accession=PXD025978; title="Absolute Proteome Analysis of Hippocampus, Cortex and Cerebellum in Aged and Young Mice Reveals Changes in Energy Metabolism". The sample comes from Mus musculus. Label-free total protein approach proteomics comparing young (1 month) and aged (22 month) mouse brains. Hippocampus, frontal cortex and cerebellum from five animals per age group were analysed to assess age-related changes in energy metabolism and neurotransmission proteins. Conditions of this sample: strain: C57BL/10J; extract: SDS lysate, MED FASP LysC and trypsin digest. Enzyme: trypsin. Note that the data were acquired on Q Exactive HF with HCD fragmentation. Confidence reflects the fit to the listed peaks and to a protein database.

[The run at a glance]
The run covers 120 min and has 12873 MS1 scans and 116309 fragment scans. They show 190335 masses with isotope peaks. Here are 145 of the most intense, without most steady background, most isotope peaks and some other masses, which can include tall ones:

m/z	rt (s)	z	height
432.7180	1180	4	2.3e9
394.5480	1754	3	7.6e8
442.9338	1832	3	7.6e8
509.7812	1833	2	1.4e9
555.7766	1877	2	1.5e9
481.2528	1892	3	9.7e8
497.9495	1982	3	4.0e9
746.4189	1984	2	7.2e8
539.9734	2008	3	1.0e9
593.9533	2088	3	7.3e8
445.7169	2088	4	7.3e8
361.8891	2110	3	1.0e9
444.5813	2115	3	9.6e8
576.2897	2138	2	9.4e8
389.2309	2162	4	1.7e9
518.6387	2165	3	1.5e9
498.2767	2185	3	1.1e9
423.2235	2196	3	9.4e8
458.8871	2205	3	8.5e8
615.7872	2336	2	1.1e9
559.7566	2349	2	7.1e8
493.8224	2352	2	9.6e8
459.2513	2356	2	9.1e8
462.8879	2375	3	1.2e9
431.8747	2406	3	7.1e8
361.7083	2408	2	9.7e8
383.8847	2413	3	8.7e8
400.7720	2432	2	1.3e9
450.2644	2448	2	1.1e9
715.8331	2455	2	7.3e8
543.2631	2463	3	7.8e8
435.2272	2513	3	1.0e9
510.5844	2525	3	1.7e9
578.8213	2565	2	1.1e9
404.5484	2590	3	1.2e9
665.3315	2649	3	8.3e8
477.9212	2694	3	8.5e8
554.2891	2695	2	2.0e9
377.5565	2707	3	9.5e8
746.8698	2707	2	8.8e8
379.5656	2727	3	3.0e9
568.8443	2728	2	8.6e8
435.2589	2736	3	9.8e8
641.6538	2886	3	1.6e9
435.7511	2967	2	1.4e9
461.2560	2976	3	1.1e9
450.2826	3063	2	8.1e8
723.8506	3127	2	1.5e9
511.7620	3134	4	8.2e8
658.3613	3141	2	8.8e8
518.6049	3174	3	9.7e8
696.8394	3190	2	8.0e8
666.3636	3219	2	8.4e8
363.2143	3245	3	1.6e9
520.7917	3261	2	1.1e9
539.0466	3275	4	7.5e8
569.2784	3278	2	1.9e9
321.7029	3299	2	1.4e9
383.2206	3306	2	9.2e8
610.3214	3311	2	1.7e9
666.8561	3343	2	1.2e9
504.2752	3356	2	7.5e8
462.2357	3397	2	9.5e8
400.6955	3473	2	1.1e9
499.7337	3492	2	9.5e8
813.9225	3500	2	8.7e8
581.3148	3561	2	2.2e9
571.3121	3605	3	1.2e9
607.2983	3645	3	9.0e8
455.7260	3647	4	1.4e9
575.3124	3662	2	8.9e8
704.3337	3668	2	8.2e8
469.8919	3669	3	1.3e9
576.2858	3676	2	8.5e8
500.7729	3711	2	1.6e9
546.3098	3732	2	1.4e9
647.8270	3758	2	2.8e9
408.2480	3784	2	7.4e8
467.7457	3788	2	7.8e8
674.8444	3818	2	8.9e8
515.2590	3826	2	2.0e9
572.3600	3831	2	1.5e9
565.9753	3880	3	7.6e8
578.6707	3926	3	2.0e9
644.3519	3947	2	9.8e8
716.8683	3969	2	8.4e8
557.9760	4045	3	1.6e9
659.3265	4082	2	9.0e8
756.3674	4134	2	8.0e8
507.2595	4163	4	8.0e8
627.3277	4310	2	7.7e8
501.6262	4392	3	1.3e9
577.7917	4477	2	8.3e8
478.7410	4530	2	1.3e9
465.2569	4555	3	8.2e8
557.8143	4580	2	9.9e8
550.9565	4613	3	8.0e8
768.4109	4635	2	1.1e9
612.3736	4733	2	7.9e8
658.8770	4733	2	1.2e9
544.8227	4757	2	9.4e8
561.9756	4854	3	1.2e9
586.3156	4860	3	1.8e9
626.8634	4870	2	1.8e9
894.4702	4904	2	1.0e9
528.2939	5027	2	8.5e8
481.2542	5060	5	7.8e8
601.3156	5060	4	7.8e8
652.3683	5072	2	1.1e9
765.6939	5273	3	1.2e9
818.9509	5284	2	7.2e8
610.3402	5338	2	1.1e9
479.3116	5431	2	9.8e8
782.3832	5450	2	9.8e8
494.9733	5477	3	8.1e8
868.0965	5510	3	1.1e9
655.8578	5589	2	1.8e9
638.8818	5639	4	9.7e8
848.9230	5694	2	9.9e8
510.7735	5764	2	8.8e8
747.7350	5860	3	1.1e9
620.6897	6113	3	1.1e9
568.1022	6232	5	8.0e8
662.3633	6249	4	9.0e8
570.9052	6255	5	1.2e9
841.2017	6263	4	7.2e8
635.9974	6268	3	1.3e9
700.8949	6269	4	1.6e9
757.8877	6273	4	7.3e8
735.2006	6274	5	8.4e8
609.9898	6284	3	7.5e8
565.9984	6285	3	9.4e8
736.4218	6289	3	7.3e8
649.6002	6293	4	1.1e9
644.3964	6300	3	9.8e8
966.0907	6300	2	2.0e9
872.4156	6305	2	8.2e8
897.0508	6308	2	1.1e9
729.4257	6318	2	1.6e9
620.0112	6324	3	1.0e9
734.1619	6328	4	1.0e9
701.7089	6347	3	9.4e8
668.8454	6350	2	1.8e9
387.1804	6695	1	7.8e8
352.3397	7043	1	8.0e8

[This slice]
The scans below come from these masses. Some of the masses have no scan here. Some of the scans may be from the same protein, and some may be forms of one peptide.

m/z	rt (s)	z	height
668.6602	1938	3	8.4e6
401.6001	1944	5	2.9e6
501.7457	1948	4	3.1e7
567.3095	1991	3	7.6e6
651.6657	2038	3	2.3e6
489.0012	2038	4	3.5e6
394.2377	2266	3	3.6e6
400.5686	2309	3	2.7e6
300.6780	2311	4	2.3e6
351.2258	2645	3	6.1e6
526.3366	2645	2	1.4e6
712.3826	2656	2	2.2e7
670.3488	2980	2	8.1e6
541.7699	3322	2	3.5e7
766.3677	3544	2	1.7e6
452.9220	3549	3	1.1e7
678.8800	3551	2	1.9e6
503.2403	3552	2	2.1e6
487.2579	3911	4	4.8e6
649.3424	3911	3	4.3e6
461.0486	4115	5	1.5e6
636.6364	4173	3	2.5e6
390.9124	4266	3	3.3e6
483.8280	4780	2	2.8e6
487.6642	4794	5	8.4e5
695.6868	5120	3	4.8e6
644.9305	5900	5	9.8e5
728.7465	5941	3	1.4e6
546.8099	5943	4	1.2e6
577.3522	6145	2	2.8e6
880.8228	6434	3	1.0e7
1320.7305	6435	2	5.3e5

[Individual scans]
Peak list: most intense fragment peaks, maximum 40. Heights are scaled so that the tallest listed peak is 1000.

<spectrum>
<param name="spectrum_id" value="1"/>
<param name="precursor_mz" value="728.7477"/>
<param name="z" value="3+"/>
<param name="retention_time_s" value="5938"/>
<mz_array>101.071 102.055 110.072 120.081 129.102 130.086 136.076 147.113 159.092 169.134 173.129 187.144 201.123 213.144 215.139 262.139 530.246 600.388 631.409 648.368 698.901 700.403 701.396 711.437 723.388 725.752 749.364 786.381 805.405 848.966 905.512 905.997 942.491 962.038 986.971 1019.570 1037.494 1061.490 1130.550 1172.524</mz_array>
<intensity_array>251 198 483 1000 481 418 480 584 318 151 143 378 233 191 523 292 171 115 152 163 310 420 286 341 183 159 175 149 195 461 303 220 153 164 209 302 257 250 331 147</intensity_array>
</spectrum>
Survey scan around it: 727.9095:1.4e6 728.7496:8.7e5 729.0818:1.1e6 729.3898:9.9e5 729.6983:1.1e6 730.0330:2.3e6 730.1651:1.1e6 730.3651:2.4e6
Suggested sequence: RARVLLASVEEATWNLLDK
Probability: 0.90
Next best: none close
Source protein: Catenin alpha-3 (Ctnna3, Q65CL1)
Assignments:
102.06,immonium E
129.10,y1-H2O
130.09,y1-NH3
147.11,y1
159.09,immonium W
262.14,y2
648.37,b12++
698.90,b13++
848.97,b15++
905.51,b16++
942.49,y8-H2O
962.04,b17++
1019.57,b18++

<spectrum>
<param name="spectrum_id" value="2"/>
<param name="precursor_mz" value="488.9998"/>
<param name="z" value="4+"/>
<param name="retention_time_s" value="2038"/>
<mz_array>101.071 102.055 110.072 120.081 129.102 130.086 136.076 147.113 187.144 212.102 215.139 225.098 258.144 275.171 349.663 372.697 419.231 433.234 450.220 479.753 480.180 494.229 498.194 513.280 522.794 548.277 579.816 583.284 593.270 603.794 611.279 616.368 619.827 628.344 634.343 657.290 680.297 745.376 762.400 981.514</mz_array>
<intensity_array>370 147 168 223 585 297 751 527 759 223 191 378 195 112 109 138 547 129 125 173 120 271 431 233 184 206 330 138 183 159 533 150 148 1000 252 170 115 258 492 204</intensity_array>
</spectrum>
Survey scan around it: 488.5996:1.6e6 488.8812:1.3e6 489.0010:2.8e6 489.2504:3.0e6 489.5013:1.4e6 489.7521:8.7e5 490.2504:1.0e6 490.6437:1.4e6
Suggested sequence: SHTGDLSPNVQSRDAIQK
Probability: 0.90
Next best: none close
Source protein: Arf-GAP with SH3 domain, ANK repeat and PH domain-containing protein 1 (Asap1, Q9QWY8)
Assignments:
101.07,immonium Q
110.07,immonium H
129.10,y1-H2O
130.09,y1-NH3
147.11,y1
212.10,internal PN
225.10,b2
258.14,y2-NH3
275.17,y2
349.66,b7++
419.23,y11+++
480.18,b5-H2O
498.19,b5
522.79,y9++
579.82,y10++
583.28,a6
593.27,b6-H2O
611.28,b6
619.83,y11-NH3++
628.34,y11++
680.30,b7-H2O

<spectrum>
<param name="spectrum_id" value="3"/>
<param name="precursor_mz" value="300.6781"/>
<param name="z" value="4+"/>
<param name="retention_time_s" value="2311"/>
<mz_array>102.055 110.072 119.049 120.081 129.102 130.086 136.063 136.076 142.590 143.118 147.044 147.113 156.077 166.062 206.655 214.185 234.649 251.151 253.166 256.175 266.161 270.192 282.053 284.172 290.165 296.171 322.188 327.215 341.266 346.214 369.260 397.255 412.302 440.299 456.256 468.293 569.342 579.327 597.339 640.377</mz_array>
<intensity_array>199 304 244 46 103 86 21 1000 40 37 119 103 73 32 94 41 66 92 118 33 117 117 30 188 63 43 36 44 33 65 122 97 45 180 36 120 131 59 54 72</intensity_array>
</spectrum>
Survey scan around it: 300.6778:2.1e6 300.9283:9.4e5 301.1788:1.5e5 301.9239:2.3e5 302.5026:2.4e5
Suggested sequence: YLRVAEALHK
Probability: 0.99
Next best: none close
Source protein: Putative monooxygenase p33MONOX (P33monox, Q9DBN4)
Assignments:
102.06,immonium E
110.07,immonium H
129.10,y1-H2O
130.09,y1-NH3
136.08,immonium Y
142.59,y2++
147.11,y1
234.65,y4++
251.15,internal LH
256.18,internal RV
266.16,y2-H2O
270.19,internal LR
284.17,y2
290.17,y5-H2O++
322.19,internal ALH
327.22,internal RVA
346.21,y9+++
369.26,internal LRV
397.26,y3
440.30,internal LRVA
456.26,internal RVAE
468.29,y4
579.33,y5-H2O
597.34,y5

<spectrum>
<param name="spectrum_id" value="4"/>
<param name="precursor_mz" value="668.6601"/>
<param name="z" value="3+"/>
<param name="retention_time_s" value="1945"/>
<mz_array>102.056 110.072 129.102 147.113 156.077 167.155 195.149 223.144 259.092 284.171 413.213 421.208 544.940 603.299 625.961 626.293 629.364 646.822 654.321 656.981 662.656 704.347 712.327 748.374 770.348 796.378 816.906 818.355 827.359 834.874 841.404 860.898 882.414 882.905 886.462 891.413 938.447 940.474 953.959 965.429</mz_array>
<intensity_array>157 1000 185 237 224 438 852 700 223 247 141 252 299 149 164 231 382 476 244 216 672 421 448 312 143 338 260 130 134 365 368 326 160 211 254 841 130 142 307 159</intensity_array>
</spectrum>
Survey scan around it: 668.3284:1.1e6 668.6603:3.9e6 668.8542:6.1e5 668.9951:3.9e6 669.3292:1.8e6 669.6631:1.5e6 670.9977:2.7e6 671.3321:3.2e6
Suggested sequence: EEIHNNVEVVHTYRQH
Probability: 0.99
Next best: none close
Source protein: Protein NDRG1 (Ndrg1, Q62433)
Assignments:
102.06,a1
110.07,immonium H
156.08,y1
259.09,b2
421.21,y6++
544.94,y13+++
603.30,y4
662.66,p-H2O+++
704.35,y5
748.37,y12++
816.91,y13++
841.40,y6
940.47,y7
965.43,b8

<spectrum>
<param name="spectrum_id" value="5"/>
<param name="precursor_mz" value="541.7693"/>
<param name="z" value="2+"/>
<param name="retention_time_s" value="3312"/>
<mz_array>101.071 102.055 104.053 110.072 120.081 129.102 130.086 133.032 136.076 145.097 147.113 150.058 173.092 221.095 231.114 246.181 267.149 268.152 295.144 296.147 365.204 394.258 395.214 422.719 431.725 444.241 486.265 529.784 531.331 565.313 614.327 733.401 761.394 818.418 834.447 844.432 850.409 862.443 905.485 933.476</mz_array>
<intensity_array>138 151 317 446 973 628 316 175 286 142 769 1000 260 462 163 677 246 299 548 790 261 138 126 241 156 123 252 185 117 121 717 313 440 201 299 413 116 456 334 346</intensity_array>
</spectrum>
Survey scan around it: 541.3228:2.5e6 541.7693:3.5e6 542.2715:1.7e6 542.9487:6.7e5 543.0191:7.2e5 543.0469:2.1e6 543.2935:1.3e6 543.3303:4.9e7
Suggested sequence: unassigned

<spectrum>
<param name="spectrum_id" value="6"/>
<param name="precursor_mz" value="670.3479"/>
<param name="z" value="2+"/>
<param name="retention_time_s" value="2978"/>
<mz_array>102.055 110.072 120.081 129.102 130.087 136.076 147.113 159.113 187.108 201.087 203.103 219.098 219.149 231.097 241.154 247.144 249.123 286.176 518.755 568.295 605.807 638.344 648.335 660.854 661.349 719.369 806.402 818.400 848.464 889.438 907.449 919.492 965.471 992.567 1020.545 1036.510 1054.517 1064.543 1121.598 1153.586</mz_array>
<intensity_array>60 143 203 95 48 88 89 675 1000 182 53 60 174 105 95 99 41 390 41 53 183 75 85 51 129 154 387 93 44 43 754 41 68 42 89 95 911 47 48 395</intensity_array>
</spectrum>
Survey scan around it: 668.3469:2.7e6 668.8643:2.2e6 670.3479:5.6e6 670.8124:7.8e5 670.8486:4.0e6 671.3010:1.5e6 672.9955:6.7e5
Suggested sequence: SVVFTSARATTEA
Probability: 0.99
Next best: none close
Source protein: Carbonic anhydrase 14 (Ca14, Q9WVT6)
Assignments:
102.06,immonium E
120.08,immonium F
159.11,a2
187.11,b2
201.09,y2-H2O
203.10,internal TT
219.10,y2
219.15,internal VF-CO
231.10,internal TE
247.14,internal VF
249.12,internal FT
286.18,b3
518.76,y10-H2O++
568.30,y11-H2O++
648.34,y6
719.37,y7
806.40,y8
848.46,b8
889.44,y9-H2O
907.45,y9
919.49,b9
1020.55,b10
1036.51,y10-H2O
1054.52,y10
1121.60,b11
1153.59,y11

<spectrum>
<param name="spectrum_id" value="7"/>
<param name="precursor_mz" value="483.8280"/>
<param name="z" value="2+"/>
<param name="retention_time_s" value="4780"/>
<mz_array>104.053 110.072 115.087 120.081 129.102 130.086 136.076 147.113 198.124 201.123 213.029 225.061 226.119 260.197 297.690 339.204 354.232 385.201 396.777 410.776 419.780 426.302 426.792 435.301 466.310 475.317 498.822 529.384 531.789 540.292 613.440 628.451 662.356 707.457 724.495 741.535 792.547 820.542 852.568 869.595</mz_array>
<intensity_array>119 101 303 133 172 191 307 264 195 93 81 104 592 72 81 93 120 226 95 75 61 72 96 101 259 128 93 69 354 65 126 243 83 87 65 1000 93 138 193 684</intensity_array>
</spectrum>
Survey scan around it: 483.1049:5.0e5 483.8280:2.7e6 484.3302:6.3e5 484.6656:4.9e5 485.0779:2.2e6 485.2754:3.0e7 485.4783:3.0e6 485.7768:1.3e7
Suggested sequence: PQLVRILK
Probability: 0.99
Next best: none close
Source protein: AP-1 complex subunit gamma-1 (Ap1g1, P22892)
Assignments:
129.10,y1-H2O
130.09,y1-NH3
147.11,y1
198.12,a2
226.12,b2
260.20,y2
297.69,b5++
339.20,b3
354.23,b6++
410.78,b7++
426.79,y7-NH3++
435.30,y7++
475.32,p-NH3++
529.38,y4
628.45,y5
707.46,b6
741.54,y6
792.55,a7
820.54,b7
852.57,y7-NH3
869.60,y7

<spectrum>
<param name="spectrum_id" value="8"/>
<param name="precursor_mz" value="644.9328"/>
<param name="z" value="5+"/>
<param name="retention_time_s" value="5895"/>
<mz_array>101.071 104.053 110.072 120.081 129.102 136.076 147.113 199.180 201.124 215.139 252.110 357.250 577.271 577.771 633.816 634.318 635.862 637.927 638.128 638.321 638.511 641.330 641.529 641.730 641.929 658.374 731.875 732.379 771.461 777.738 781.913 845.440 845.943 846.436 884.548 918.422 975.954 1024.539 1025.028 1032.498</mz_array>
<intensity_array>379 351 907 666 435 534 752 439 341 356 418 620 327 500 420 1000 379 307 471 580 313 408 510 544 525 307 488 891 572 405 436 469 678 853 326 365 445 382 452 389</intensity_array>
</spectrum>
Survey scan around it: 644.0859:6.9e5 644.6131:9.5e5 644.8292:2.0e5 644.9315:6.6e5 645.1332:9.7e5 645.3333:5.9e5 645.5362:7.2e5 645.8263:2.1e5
Suggested sequence: NHGVLHTSVVLLTEMCERSPDMLAHFRK
Probability: 0.90
Next best: none close
Source protein: AP-1 complex subunit gamma-1 (Ap1g1, P22892)
Assignments:
104.05,immonium M
110.07,immonium H
120.08,immonium F
129.10,y1-H2O
147.11,y1
252.11,b2
635.86,b12++
641.33,p-H2O^5
641.53,p-NH3^5
641.73,p-NH3^5 M+1
641.93,p-NH3^5 M+2
658.37,y5
771.46,y6
846.44,b8
975.95,y16++
1032.50,y17++

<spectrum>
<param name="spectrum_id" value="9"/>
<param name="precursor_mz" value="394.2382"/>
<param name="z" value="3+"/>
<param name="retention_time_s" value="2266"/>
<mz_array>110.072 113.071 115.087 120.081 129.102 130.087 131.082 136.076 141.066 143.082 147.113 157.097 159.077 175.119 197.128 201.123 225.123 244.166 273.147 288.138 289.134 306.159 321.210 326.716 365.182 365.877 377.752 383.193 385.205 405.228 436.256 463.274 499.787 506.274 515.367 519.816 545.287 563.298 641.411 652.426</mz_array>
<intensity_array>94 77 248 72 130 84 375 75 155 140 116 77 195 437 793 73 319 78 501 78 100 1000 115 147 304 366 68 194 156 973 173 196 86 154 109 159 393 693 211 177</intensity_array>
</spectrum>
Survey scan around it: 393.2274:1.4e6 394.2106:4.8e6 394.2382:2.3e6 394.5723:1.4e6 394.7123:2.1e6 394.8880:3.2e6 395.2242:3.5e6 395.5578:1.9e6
Suggested sequence: AALCAVHVIRK
Probability: 0.90
Next best: none close
Source protein: AP-1 complex subunit gamma-1 (Ap1g1, P22892)
Assignments:
110.07,immonium H
115.09,a2
129.10,y1-H2O
130.09,y1-NH3
143.08,b2
147.11,y1
326.72,y5++
463.27,y8++
515.37,y4
519.82,y9++
652.43,y5

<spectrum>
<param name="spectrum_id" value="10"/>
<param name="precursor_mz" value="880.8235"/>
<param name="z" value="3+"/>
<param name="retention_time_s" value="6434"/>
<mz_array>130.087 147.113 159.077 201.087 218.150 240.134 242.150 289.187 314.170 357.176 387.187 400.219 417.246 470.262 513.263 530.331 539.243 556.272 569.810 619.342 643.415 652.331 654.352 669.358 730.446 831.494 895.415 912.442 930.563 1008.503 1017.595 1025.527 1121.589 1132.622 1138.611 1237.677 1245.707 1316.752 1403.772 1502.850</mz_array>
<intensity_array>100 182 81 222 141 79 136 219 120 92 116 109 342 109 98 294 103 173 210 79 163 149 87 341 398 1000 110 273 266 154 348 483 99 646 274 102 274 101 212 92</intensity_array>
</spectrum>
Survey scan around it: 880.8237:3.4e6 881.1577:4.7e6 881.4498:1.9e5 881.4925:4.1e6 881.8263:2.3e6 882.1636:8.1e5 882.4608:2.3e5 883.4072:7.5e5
Suggested sequence: AEIQNLGGELIVSALDSVTSLIQAAK
Probability: 0.99
Next best: none close
Source protein: Catenin alpha-3 (Ctnna3, Q65CL1)
Assignments:
130.09,y1-NH3
147.11,y1
159.08,internal SA
201.09,b2
218.15,y2
242.15,internal IQ
289.19,y3
314.17,b3
357.18,internal LGGE
387.19,internal SALD
400.22,y4-NH3
417.25,y4
530.33,y5
539.24,b5-NH3
556.27,b5
643.42,y6
652.33,b6-NH3
669.36,b6
730.45,y7
831.49,y8
895.42,b9-NH3
912.44,b9
930.56,y9
1008.50,b10-NH3
1017.60,y10
1025.53,b10
1121.59,b11-NH3
1132.62,y11
1138.61,b11
1237.68,b12
1245.71,y12
1316.75,y13
1403.77,y14
1502.85,y15

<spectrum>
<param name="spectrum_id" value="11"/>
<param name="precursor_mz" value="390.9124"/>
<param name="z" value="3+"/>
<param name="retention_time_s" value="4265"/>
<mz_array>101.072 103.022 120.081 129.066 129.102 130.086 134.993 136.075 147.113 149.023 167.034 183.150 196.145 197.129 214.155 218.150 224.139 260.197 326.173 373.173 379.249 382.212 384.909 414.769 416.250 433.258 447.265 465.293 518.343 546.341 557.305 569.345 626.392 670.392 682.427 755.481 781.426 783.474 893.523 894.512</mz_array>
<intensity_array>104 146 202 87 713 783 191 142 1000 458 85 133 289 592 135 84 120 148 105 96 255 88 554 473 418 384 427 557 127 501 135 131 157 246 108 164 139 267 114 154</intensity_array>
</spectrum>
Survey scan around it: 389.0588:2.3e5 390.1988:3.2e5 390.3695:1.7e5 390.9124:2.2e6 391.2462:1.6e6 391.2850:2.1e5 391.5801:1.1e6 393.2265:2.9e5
Suggested sequence: QLTALRDLIK
Probability: 0.99
Next best: none close
Source protein: Arf-GAP with SH3 domain, ANK repeat and PH domain-containing protein 1 (Asap1, Q9QWY8)
Assignments:
101.07,a1
129.10,y1-H2O
130.09,y1-NH3
147.11,y1
214.16,a2
224.14,b2-H2O
260.20,y2
326.17,b3-NH3
379.25,y6++
384.91,p-H2O+++
414.77,y7++
447.27,b8-H2O++
465.29,y8++
781.43,b7-NH3
893.52,b8-H2O
894.51,b8-NH3
Further peaks fit a co-eluting peptide: RIYIPLPTAK [z=3] - y2 218.15, y4 416.25, b3 433.26, b4 546.34, y6 626.39

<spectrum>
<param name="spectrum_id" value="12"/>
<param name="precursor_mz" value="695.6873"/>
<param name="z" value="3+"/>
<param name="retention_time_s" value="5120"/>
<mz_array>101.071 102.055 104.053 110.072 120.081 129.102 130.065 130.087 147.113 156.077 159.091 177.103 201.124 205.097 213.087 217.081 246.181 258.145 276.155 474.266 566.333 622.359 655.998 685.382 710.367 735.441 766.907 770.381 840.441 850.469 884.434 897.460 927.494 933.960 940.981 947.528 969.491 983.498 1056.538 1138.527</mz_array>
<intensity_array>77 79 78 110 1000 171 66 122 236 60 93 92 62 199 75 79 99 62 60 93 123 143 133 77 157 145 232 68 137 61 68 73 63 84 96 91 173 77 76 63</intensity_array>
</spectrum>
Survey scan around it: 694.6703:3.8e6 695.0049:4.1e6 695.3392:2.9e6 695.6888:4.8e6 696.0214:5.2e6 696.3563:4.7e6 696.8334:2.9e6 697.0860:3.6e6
Suggested sequence: FGSNFLSRDNPDLGTAFVK
Probability: 0.99
Next best: none close
Source protein: Arf-GAP with SH3 domain, ANK repeat and PH domain-containing protein 1 (Asap1, Q9QWY8)
Assignments:
120.08,immonium F
129.10,y1-H2O
130.09,y1-NH3
147.11,y1
177.10,a2
201.12,internal LS
205.10,b2
213.09,internal PD
246.18,y2
474.27,y9++
622.36,y6
710.37,y13++
735.44,y7
766.91,y14++
840.44,y15++
850.47,y8
897.46,y16++
940.98,y17++
947.53,y9
969.49,y18++
1138.53,b10

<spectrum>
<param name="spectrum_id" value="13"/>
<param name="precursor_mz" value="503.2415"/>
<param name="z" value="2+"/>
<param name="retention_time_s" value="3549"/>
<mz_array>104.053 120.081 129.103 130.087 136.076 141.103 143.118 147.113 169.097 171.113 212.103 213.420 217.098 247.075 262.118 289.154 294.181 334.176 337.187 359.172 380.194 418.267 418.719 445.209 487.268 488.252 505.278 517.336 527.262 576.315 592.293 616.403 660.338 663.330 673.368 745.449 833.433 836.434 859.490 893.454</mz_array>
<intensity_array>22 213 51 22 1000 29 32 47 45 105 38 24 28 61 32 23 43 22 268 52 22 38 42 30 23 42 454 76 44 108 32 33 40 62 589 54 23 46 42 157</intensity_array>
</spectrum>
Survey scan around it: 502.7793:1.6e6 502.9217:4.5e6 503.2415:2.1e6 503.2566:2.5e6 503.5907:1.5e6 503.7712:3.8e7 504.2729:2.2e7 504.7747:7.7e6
Suggested sequence: MDVPMVEGK
Probability: 0.90
Next best: none close
Source protein: Putative monooxygenase p33MONOX (P33monox, Q9DBN4)
Assignments:
104.05,immonium M
129.10,y1-H2O
130.09,y1-NH3
147.11,y1
247.08,b2
660.34,y6
Further peaks fit a co-eluting peptide: IGYPAPNFK [z=2] - b2 171.11, y2 294.18, b3 334.18, y4 505.28, y5 576.32, y6 673.37, y7 836.43, y8 893.45

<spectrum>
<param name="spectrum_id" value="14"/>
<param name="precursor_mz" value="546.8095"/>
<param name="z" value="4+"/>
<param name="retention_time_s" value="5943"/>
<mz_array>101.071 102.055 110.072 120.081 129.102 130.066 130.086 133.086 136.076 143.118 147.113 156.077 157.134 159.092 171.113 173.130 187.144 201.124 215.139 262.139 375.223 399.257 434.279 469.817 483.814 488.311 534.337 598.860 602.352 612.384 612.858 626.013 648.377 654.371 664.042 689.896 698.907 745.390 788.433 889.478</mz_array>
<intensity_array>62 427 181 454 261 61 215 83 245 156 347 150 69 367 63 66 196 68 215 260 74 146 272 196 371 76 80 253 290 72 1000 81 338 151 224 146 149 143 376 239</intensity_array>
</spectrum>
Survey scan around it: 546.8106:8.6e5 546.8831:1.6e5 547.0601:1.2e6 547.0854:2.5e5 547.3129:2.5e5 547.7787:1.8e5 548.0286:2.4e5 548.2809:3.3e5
Same neutral mass as scan 1, in a different charge state and at about the same time. Shared peaks include scan 1's b12++, b13++, y1 and y2.
Suggested sequence: RARVLLASVEEATWNLLDK
Probability: 0.99
Next best: none close
Source protein: Catenin alpha-3 (Ctnna3, Q65CL1)
Assignments:
102.06,immonium E
129.10,y1-H2O
130.09,y1-NH3
147.11,y1
159.09,immonium W
262.14,y2
375.22,y3
434.28,b8++
483.81,b9++
488.31,y4
602.35,y5
612.86,b11++
648.38,b12++
689.90,b13-H2O++
698.91,b13++
788.43,y6
889.48,y7

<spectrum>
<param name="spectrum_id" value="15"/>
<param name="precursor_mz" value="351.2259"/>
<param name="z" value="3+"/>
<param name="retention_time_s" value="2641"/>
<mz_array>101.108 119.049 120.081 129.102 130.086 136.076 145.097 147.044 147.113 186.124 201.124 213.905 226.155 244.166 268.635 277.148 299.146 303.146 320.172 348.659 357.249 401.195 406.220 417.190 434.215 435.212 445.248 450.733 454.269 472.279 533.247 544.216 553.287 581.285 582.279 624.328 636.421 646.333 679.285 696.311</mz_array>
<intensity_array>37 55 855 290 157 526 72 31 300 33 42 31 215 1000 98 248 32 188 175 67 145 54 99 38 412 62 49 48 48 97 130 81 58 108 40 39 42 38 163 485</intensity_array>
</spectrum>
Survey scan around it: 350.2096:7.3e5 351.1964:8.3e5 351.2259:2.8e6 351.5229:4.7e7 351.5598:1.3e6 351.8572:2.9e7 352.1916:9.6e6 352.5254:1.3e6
Suggested sequence: TALGPRVLPK
Probability: 0.90
Next best: none close
Source protein: Arf-GAP with SH3 domain, ANK repeat and PH domain-containing protein 1 (Asap1, Q9QWY8)
Assignments:
101.11,immonium K
129.10,y1-H2O
130.09,y1-NH3
145.10,a2
147.11,y1
226.16,y2-H2O
244.17,y2
357.25,y3

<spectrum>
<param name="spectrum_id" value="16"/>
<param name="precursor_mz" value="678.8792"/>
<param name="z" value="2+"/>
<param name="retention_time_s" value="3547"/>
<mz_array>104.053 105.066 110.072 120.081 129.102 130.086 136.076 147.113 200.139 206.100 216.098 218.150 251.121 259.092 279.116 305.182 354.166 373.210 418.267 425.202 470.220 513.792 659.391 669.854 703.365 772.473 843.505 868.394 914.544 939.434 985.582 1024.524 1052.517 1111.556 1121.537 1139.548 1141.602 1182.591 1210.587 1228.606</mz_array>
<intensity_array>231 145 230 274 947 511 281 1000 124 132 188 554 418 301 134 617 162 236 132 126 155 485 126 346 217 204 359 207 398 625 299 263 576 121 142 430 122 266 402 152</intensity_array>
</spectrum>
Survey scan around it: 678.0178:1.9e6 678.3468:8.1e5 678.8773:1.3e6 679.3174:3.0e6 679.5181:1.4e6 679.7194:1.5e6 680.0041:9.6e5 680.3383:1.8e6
Suggested sequence: EELAAALQEVRK
Probability: 0.99
Next best: none close
Source protein: Catenin alpha-3 (Ctnna3, Q65CL1)
Assignments:
129.10,y1-H2O
130.09,y1-NH3
147.11,y1
259.09,b2
354.17,b3-H2O
425.20,b4-H2O
659.39,y5
772.47,y6
843.51,y7
914.54,y8
985.58,y9

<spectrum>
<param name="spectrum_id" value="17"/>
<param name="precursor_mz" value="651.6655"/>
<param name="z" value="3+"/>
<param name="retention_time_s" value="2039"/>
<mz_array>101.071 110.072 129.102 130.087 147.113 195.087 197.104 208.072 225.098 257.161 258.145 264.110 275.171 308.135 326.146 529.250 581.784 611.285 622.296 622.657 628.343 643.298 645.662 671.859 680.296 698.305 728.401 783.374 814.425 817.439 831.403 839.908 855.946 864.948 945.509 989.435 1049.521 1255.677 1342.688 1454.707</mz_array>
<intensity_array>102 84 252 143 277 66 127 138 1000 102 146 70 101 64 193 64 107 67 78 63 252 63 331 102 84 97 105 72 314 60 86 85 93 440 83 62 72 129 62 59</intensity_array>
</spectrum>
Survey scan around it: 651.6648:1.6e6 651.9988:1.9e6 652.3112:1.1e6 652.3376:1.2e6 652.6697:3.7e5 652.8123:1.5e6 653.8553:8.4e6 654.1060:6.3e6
The same neutral mass as scan 2, in a different charge state and at about the same time. Shared peaks include that scan's b2, b6, y1, y2 and y11++.
Suggested sequence: SHTGDLSPNVQSRDAIQK
Probability: 0.99
Next best: none close
Source protein: Arf-GAP with SH3 domain, ANK repeat and PH domain-containing protein 1 (Asap1, Q9QWY8)
Assignments:
101.07,immonium Q
110.07,immonium H
129.10,y1-H2O
130.09,y1-NH3
147.11,y1
197.10,a2
225.10,b2
257.16,y2-H2O
258.15,y2-NH3
275.17,y2
308.14,b3-H2O
326.15,b3
611.29,b6
622.66,y17+++
628.34,y11++
645.66,p-H2O+++
671.86,y12++
680.30,b7-H2O
698.31,b7
728.40,y13++
783.37,b15++
814.43,y15++
831.40,b16-NH3++
839.91,b16++
855.95,y16-H2O++
864.95,y16++
945.51,y8
1255.68,y11

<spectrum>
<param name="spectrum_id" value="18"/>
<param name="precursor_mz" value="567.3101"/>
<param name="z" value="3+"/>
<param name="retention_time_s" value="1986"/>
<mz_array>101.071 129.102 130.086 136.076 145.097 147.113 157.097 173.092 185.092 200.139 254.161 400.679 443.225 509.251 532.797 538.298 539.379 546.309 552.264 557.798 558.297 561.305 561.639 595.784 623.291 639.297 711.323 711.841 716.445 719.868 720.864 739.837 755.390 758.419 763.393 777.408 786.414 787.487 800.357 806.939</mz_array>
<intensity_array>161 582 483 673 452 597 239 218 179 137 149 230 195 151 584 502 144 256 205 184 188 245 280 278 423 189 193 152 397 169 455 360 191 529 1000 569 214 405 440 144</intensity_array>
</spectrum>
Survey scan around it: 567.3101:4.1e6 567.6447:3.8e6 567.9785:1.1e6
Suggested sequence: SPSQRDEIAGARATLK
Probability: 0.90
Next best: none close
Source protein: Catenin alpha-3 (Ctnna3, Q65CL1)
Assignments:
101.07,immonium Q
129.10,y1-H2O
130.09,y1-NH3
147.11,y1
157.10,a2
185.09,b2
400.68,b7++
538.30,y15+++
561.31,p-H2O+++
561.64,p-NH3+++
716.45,y7
720.86,b14++
758.42,y14++
777.41,b15++
787.49,y8
800.36,b7
806.94,y15++

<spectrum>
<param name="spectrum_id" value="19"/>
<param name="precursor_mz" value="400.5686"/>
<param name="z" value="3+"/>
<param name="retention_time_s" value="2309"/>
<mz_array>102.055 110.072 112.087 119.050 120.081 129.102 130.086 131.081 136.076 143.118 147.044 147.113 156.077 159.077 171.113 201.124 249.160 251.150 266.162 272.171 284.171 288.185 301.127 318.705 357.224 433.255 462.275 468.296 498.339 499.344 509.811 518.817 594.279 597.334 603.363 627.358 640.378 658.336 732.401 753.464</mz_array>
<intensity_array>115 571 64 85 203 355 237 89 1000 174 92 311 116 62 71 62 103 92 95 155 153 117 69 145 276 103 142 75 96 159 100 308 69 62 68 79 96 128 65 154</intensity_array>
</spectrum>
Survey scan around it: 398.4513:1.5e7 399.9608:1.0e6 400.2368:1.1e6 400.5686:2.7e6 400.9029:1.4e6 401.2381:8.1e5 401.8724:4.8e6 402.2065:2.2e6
The same neutral mass as scan 3, at another charge and at about the same time. Recurring here: that scan's y1, y2, y4 and y5.
Suggested sequence: YLRVAEALHK
Probability: 0.99
Next best: none close
Source protein: Putative monooxygenase p33MONOX (P33monox, Q9DBN4)
Assignments:
102.06,immonium E
110.07,immonium H
112.09,immonium R-NH3
129.10,y1-H2O
130.09,y1-NH3
136.08,immonium Y
143.12,internal VA-CO
147.11,y1
171.11,internal VA
249.16,a2
251.15,internal LH
266.16,y2-H2O
284.17,y2
433.26,b3
462.28,y8++
468.30,y4
509.81,y9-H2O++
518.82,y9++
597.33,y5
603.36,b5
732.40,b6

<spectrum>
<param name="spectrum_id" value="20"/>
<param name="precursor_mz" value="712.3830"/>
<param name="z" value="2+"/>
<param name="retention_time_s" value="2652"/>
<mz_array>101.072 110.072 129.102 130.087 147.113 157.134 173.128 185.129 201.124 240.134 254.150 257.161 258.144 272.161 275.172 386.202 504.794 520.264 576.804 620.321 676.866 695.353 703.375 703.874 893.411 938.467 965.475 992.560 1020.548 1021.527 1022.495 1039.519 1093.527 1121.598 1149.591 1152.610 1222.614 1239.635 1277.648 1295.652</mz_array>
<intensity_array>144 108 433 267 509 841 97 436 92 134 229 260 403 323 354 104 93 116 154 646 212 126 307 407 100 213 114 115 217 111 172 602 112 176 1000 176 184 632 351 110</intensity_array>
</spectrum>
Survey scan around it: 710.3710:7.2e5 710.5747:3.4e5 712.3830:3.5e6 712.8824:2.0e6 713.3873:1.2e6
Suggested sequence: unidentified

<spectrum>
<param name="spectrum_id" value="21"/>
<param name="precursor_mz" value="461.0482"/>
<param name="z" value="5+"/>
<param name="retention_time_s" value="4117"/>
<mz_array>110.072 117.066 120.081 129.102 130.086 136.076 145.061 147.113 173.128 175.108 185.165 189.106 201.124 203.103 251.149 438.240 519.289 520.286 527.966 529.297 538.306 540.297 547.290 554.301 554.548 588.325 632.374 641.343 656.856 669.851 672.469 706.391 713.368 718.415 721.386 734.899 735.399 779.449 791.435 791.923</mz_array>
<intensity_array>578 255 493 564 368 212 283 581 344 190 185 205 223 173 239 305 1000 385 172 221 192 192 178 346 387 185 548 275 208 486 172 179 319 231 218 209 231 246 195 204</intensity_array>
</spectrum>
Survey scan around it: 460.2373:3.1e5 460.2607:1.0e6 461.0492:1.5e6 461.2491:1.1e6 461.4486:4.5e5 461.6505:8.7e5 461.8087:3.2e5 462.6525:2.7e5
Suggested sequence: SGGPHGAGVLGVHLEGPFISREK
Probability: 0.99
Next best: none close
Source protein: N-acetylglucosamine-6-phosphate deacetylase (Amdhd2, Q8JZV7)
Assignments:
110.07,immonium H
117.07,a2
120.08,immonium F
129.10,y1-H2O
130.09,y1-NH3
145.06,b2
147.11,y1
173.13,internal IS-CO
201.12,internal IS
251.15,internal HL
438.24,y11+++
519.29,y4
527.97,y14+++
588.33,y10++
632.37,y5
656.86,y11++
706.39,y12++
713.37,b16++
734.90,y13++
735.40,y13++ M+1
779.45,y6
791.44,y14++

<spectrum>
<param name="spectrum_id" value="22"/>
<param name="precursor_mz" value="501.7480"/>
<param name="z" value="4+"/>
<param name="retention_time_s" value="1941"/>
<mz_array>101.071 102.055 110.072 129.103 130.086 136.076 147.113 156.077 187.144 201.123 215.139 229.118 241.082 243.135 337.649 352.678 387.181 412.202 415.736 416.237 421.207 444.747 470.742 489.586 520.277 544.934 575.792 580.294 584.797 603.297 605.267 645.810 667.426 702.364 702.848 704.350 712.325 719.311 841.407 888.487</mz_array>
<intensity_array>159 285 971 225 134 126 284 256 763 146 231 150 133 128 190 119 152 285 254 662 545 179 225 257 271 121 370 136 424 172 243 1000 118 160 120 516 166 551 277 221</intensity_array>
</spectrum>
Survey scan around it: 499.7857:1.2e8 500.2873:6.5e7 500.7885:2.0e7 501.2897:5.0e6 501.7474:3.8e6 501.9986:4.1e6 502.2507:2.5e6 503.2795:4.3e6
Same neutral mass as scan 4, in a different charge state and at about the same time. Shared peaks include scan 4's y1, y4, y5, y6, y6++ and y13+++.
Suggested sequence: EEIHNNVEVVHTYRQH
Probability: 0.99
Next best: none close
Source protein: Protein NDRG1 (Ndrg1, Q62433)
Assignments:
101.07,immonium Q
102.06,a1
110.07,immonium H
136.08,immonium Y
156.08,y1
201.12,internal VE-CO
215.14,internal EI-CO
229.12,internal VE
241.08,b2-H2O
243.14,internal EI
352.68,y5++
412.20,y6-H2O++
421.21,y6++
470.74,y7++
520.28,y8++
544.93,y13+++
575.79,y9-H2O++
584.80,y9++
603.30,y4
605.27,b5-H2O
704.35,y5
719.31,b6-H2O
841.41,y6

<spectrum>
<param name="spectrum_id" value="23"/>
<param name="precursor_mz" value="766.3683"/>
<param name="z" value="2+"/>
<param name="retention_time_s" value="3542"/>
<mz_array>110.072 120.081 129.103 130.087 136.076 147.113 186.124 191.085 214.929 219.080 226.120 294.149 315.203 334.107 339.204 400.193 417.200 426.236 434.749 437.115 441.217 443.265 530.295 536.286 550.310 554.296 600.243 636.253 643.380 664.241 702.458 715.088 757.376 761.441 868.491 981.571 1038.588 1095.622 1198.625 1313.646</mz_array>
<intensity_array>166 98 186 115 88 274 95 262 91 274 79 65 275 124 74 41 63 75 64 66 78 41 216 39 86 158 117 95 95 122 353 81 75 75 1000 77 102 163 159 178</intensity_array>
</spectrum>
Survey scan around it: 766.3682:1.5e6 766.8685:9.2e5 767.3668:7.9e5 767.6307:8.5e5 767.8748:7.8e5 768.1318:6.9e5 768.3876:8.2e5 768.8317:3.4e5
Suggested sequence: M[+15.9949]ADCGGLPQISQPAK
Probability: 0.99
Next best: none close
Source protein: Protein NDRG1 (Ndrg1, Q62433)
Assignments:
129.10,y1-H2O
130.09,y1-NH3
147.11,y1
191.09,a2
219.08,b2
226.12,internal PQ
315.20,y3
334.11,b3
339.20,internal LPQ
426.24,y4-NH3
434.75,y8++
437.12,b4
443.27,y4
530.30,y5
554.30,internal PQISQ
600.24,b7-CH4SO
643.38,y6
664.24,b7
868.49,y8
981.57,y9
1038.59,y10
1095.62,y11
1198.63,y12
1313.65,y13

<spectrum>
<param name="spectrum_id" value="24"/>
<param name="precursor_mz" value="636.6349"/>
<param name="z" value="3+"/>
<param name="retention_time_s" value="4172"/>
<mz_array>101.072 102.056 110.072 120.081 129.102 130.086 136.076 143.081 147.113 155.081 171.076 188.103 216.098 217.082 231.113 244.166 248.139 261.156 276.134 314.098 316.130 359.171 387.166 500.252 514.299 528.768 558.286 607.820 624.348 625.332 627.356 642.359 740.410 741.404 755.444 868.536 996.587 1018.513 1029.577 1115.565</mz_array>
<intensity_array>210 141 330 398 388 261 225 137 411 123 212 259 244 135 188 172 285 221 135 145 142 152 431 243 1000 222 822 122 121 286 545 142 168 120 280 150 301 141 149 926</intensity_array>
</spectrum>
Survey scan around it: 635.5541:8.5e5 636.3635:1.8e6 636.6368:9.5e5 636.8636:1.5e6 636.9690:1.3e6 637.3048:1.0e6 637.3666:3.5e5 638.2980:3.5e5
Suggested sequence: NTDESFVPGYNFRYAK
Probability: 0.90
Next best: none close
Source protein: P2X purinoceptor 7 (P2rx7, Q9Z1M0)
Assignments:
102.06,immonium E
120.08,immonium F
129.10,y1-H2O
130.09,y1-NH3
136.08,immonium Y
147.11,y1
188.10,a2
216.10,b2
314.10,b3-NH3
558.29,y9++
607.82,y10++
1018.51,y8
1115.57,y9
Further peaks fit a co-eluting peptide: QFGALLQPGVNK [z=2] - y2 261.16, b2 276.13, y5 514.30, y6 642.36, y7 755.44, y10 996.59

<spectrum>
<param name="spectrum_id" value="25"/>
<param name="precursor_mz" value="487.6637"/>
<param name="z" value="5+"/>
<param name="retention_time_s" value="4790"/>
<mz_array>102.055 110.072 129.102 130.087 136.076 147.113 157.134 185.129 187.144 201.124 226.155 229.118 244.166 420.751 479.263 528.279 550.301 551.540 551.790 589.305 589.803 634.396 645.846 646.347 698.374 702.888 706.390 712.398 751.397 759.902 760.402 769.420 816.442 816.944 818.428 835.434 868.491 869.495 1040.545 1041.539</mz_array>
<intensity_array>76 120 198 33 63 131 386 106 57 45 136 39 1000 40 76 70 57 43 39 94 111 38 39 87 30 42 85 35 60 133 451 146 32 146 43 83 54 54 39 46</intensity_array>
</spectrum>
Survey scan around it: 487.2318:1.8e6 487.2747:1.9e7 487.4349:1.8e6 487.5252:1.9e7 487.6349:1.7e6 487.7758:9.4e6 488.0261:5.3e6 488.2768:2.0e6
Suggested sequence: no reliable match

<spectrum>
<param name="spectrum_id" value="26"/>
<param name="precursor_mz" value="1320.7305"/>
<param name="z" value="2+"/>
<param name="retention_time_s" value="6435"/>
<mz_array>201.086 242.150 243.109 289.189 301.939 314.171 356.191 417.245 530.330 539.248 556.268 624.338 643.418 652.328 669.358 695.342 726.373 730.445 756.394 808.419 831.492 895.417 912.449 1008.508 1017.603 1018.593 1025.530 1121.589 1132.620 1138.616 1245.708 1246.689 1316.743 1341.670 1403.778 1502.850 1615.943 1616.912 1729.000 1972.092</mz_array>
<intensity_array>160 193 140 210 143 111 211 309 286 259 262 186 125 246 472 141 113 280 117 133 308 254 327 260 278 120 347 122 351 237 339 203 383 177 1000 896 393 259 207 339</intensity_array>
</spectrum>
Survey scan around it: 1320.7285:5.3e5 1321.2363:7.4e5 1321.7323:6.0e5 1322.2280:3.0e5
The same neutral mass as scan 10, at another charge and at about the same time. Shared peaks include scan 10's y7, y8, y10, y11, y12, y13, y14 and y15.
Suggested sequence: AEIQNLGGELIVSALDSVTSLIQAAK
Probability: 0.99
Next best: none close
Source protein: Catenin alpha-3 (Ctnna3, Q65CL1)
Assignments:
201.09,b2
242.15,internal IQ
243.11,internal QN
289.19,y3
314.17,b3
356.19,internal IQN
417.25,y4
530.33,y5
539.25,b5-NH3
556.27,b5
643.42,y6
652.33,b6-NH3
669.36,b6
726.37,b7
730.45,y7
831.49,y8
895.42,b9-NH3
912.45,b9
1008.51,b10-NH3
1017.60,y10
1025.53,b10
1121.59,b11-NH3
1132.62,y11
1138.62,b11
1245.71,y12
1316.74,y13
1403.78,y14
1502.85,y15
1615.94,y16
1729.00,y17
1972.09,y20

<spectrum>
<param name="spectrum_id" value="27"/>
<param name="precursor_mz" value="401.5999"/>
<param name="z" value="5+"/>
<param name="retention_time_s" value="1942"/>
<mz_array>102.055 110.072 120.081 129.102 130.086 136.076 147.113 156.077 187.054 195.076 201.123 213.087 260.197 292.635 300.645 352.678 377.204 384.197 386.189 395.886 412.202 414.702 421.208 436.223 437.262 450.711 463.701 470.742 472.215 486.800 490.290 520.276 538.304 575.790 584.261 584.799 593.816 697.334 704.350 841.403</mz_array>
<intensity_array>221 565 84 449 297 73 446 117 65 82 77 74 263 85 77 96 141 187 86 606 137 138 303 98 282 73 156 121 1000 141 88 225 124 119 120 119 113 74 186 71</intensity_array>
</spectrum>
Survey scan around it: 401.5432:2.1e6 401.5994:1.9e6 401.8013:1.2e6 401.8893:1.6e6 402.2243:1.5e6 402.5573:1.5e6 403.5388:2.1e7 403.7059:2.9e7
The same neutral mass as scan 22, at another charge and at about the same time. The peaks in common include scan 22's y1, y5, y5++, y6, y6++, y7++, y8++ and y9++.
Suggested sequence: EEIHNNVEVVHTYRQH
Probability: 0.90
Next best: none close
Source protein: Protein NDRG1 (Ndrg1, Q62433)
Assignments:
102.06,a1
110.07,immonium H
136.08,immonium Y
156.08,y1
352.68,y5++
412.20,y6-H2O++
421.21,y6++
470.74,y7++
520.28,y8++
575.79,y9-H2O++
584.80,y9++
704.35,y5
841.40,y6

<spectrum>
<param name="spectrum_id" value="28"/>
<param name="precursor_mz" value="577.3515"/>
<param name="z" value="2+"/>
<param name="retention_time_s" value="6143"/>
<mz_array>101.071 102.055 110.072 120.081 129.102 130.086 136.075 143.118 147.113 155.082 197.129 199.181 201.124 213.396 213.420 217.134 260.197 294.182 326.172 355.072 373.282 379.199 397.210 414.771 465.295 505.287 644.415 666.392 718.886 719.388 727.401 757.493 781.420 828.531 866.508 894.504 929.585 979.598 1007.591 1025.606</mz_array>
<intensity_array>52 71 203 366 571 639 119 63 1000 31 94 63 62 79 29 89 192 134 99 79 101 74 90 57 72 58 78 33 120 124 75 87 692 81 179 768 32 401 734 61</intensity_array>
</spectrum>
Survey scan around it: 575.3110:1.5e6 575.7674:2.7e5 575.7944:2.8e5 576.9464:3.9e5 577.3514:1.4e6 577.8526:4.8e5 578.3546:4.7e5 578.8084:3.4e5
Relative to scan 11, this peptide measures about 17.03 Da lighter. Recurring here: scan 11's y1, y2, y7++ and y8++.
Suggested sequence: [-17.0265]-QLTALRDLIK
Probability: 0.99
Next best: none close
Source protein: Arf-GAP with SH3 domain, ANK repeat and PH domain-containing protein 1 (Asap1, Q9QWY8)
Assignments:
101.07,immonium Q
129.10,y1-H2O
130.09,y1-NH3
147.11,y1
197.13,a2
260.20,y2
326.17,b3
373.28,y3
379.20,b4-H2O
397.21,b4
414.77,y7++
465.30,y8++
644.42,y5
666.39,b6
757.49,y6
781.42,b7
828.53,y7
866.51,a8
894.50,b8
929.59,y8
979.60,a9
1007.59,b9

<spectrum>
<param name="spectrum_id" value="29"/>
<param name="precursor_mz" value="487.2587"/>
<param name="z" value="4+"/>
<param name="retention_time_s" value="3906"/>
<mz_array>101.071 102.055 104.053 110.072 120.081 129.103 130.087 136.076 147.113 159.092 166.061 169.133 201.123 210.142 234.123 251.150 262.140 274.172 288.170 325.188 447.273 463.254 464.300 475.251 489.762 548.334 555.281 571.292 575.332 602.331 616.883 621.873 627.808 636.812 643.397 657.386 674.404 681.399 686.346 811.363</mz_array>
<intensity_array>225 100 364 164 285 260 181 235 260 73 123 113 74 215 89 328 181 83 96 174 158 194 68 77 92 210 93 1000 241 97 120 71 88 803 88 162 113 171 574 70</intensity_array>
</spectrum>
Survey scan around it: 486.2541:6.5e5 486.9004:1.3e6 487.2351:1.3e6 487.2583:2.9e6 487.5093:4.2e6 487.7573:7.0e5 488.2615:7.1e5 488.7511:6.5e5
Suggested sequence: IHPVQVMSEFRGRQVY
Probability: 0.90
Next best: none close
Source protein: Catenin alpha-3 (Ctnna3, Q65CL1)
Assignments:
101.07,immonium Q
102.06,immonium E
104.05,immonium M
110.07,immonium H
120.08,immonium F
136.08,immonium Y
251.15,b2
288.17,b5++
325.19,internal PVQ
447.27,b4
463.25,y7++
571.29,y9++
575.33,b5
627.81,y10-H2O++
636.81,y10++
674.40,b6
686.35,y11++

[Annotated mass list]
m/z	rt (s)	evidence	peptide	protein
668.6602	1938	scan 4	EEIHNNVEVVHTYRQH	Ndrg1
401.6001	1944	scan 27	EEIHNNVEVVHTYRQH	Ndrg1
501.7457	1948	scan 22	EEIHNNVEVVHTYRQH	Ndrg1
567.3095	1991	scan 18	SPSQRDEIAGARATLK	Ctnna3
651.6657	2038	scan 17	SHTGDLSPNVQSRDAIQK	Asap1
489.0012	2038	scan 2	SHTGDLSPNVQSRDAIQK	Asap1
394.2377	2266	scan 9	AALCAVHVIRK	Ap1g1
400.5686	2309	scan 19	YLRVAEALHK	P33monox
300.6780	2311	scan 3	YLRVAEALHK	P33monox
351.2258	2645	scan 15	TALGPRVLPK	Asap1
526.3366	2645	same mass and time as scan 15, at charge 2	TALGPRVLPK	Asap1
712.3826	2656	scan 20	unknown	-
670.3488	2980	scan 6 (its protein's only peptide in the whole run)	SVVFTSARATTEA	Ca14 (rests on one peptide)
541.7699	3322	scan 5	unknown	-
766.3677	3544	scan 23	M[+15.9949]ADCGGLPQISQPAK	Ndrg1
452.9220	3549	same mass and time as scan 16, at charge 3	EELAAALQEVRK	Ctnna3
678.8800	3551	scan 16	EELAAALQEVRK	Ctnna3
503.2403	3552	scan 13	MDVPMVEGK	P33monox
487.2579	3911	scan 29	IHPVQVMSEFRGRQVY	Ctnna3
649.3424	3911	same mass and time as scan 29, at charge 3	IHPVQVMSEFRGRQVY	Ctnna3
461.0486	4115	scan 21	SGGPHGAGVLGVHLEGPFISREK	Amdhd2
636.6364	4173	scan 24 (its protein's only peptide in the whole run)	NTDESFVPGYNFRYAK	P2rx7 (rests on one peptide)
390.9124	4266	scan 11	QLTALRDLIK	Asap1
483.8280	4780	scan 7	PQLVRILK	Ap1g1
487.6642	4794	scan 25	unknown	-
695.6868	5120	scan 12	FGSNFLSRDNPDLGTAFVK	Asap1
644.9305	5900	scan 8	NHGVLHTSVVLLTEMCERSPDMLAHFRK	Ap1g1
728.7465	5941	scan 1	RARVLLASVEEATWNLLDK	Ctnna3
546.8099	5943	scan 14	RARVLLASVEEATWNLLDK	Ctnna3
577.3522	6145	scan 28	[-17.0265]-QLTALRDLIK	Asap1
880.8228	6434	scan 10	AEIQNLGGELIVSALDSVTSLIQAAK	Ctnna3
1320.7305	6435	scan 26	AEIQNLGGELIVSALDSVTSLIQAAK	Ctnna3

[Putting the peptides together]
- Scans 1, 10, 14, 16, 18, 26 and 29: 5 peptides of Catenin alpha-3 (Ctnna3, Q65CL1). These scans cover residues 54-72, 85-96, 197-212, 787-812 and 880-895 of its 895 residues.
- Scans 2, 11, 12, 15, 17 and 28: 4 peptides of Arf-GAP with SH3 domain, ANK repeat and PH domain-containing protein 1 (Asap1, Q9QWY8). These scans cover residues 102-120, 285-294, 902-911 and 1039-1056 of its 1147 residues.
- Scans 3, 13 and 19: 2 peptides of Putative monooxygenase p33MONOX (P33monox, Q9DBN4). These scans cover residues 145-154 and 273-281 of its 303 residues.
- Scans 4, 22, 23 and 27: 2 peptides of Protein NDRG1 (Ndrg1, Q62433). These scans cover residues 199-214 and 286-300 of its 394 residues.
- Scans 7, 8 and 9: 3 peptides of AP-1 complex subunit gamma-1 (Ap1g1, P22892). These scans cover residues 157-167, 187-214 and 217-224 of its 822 residues.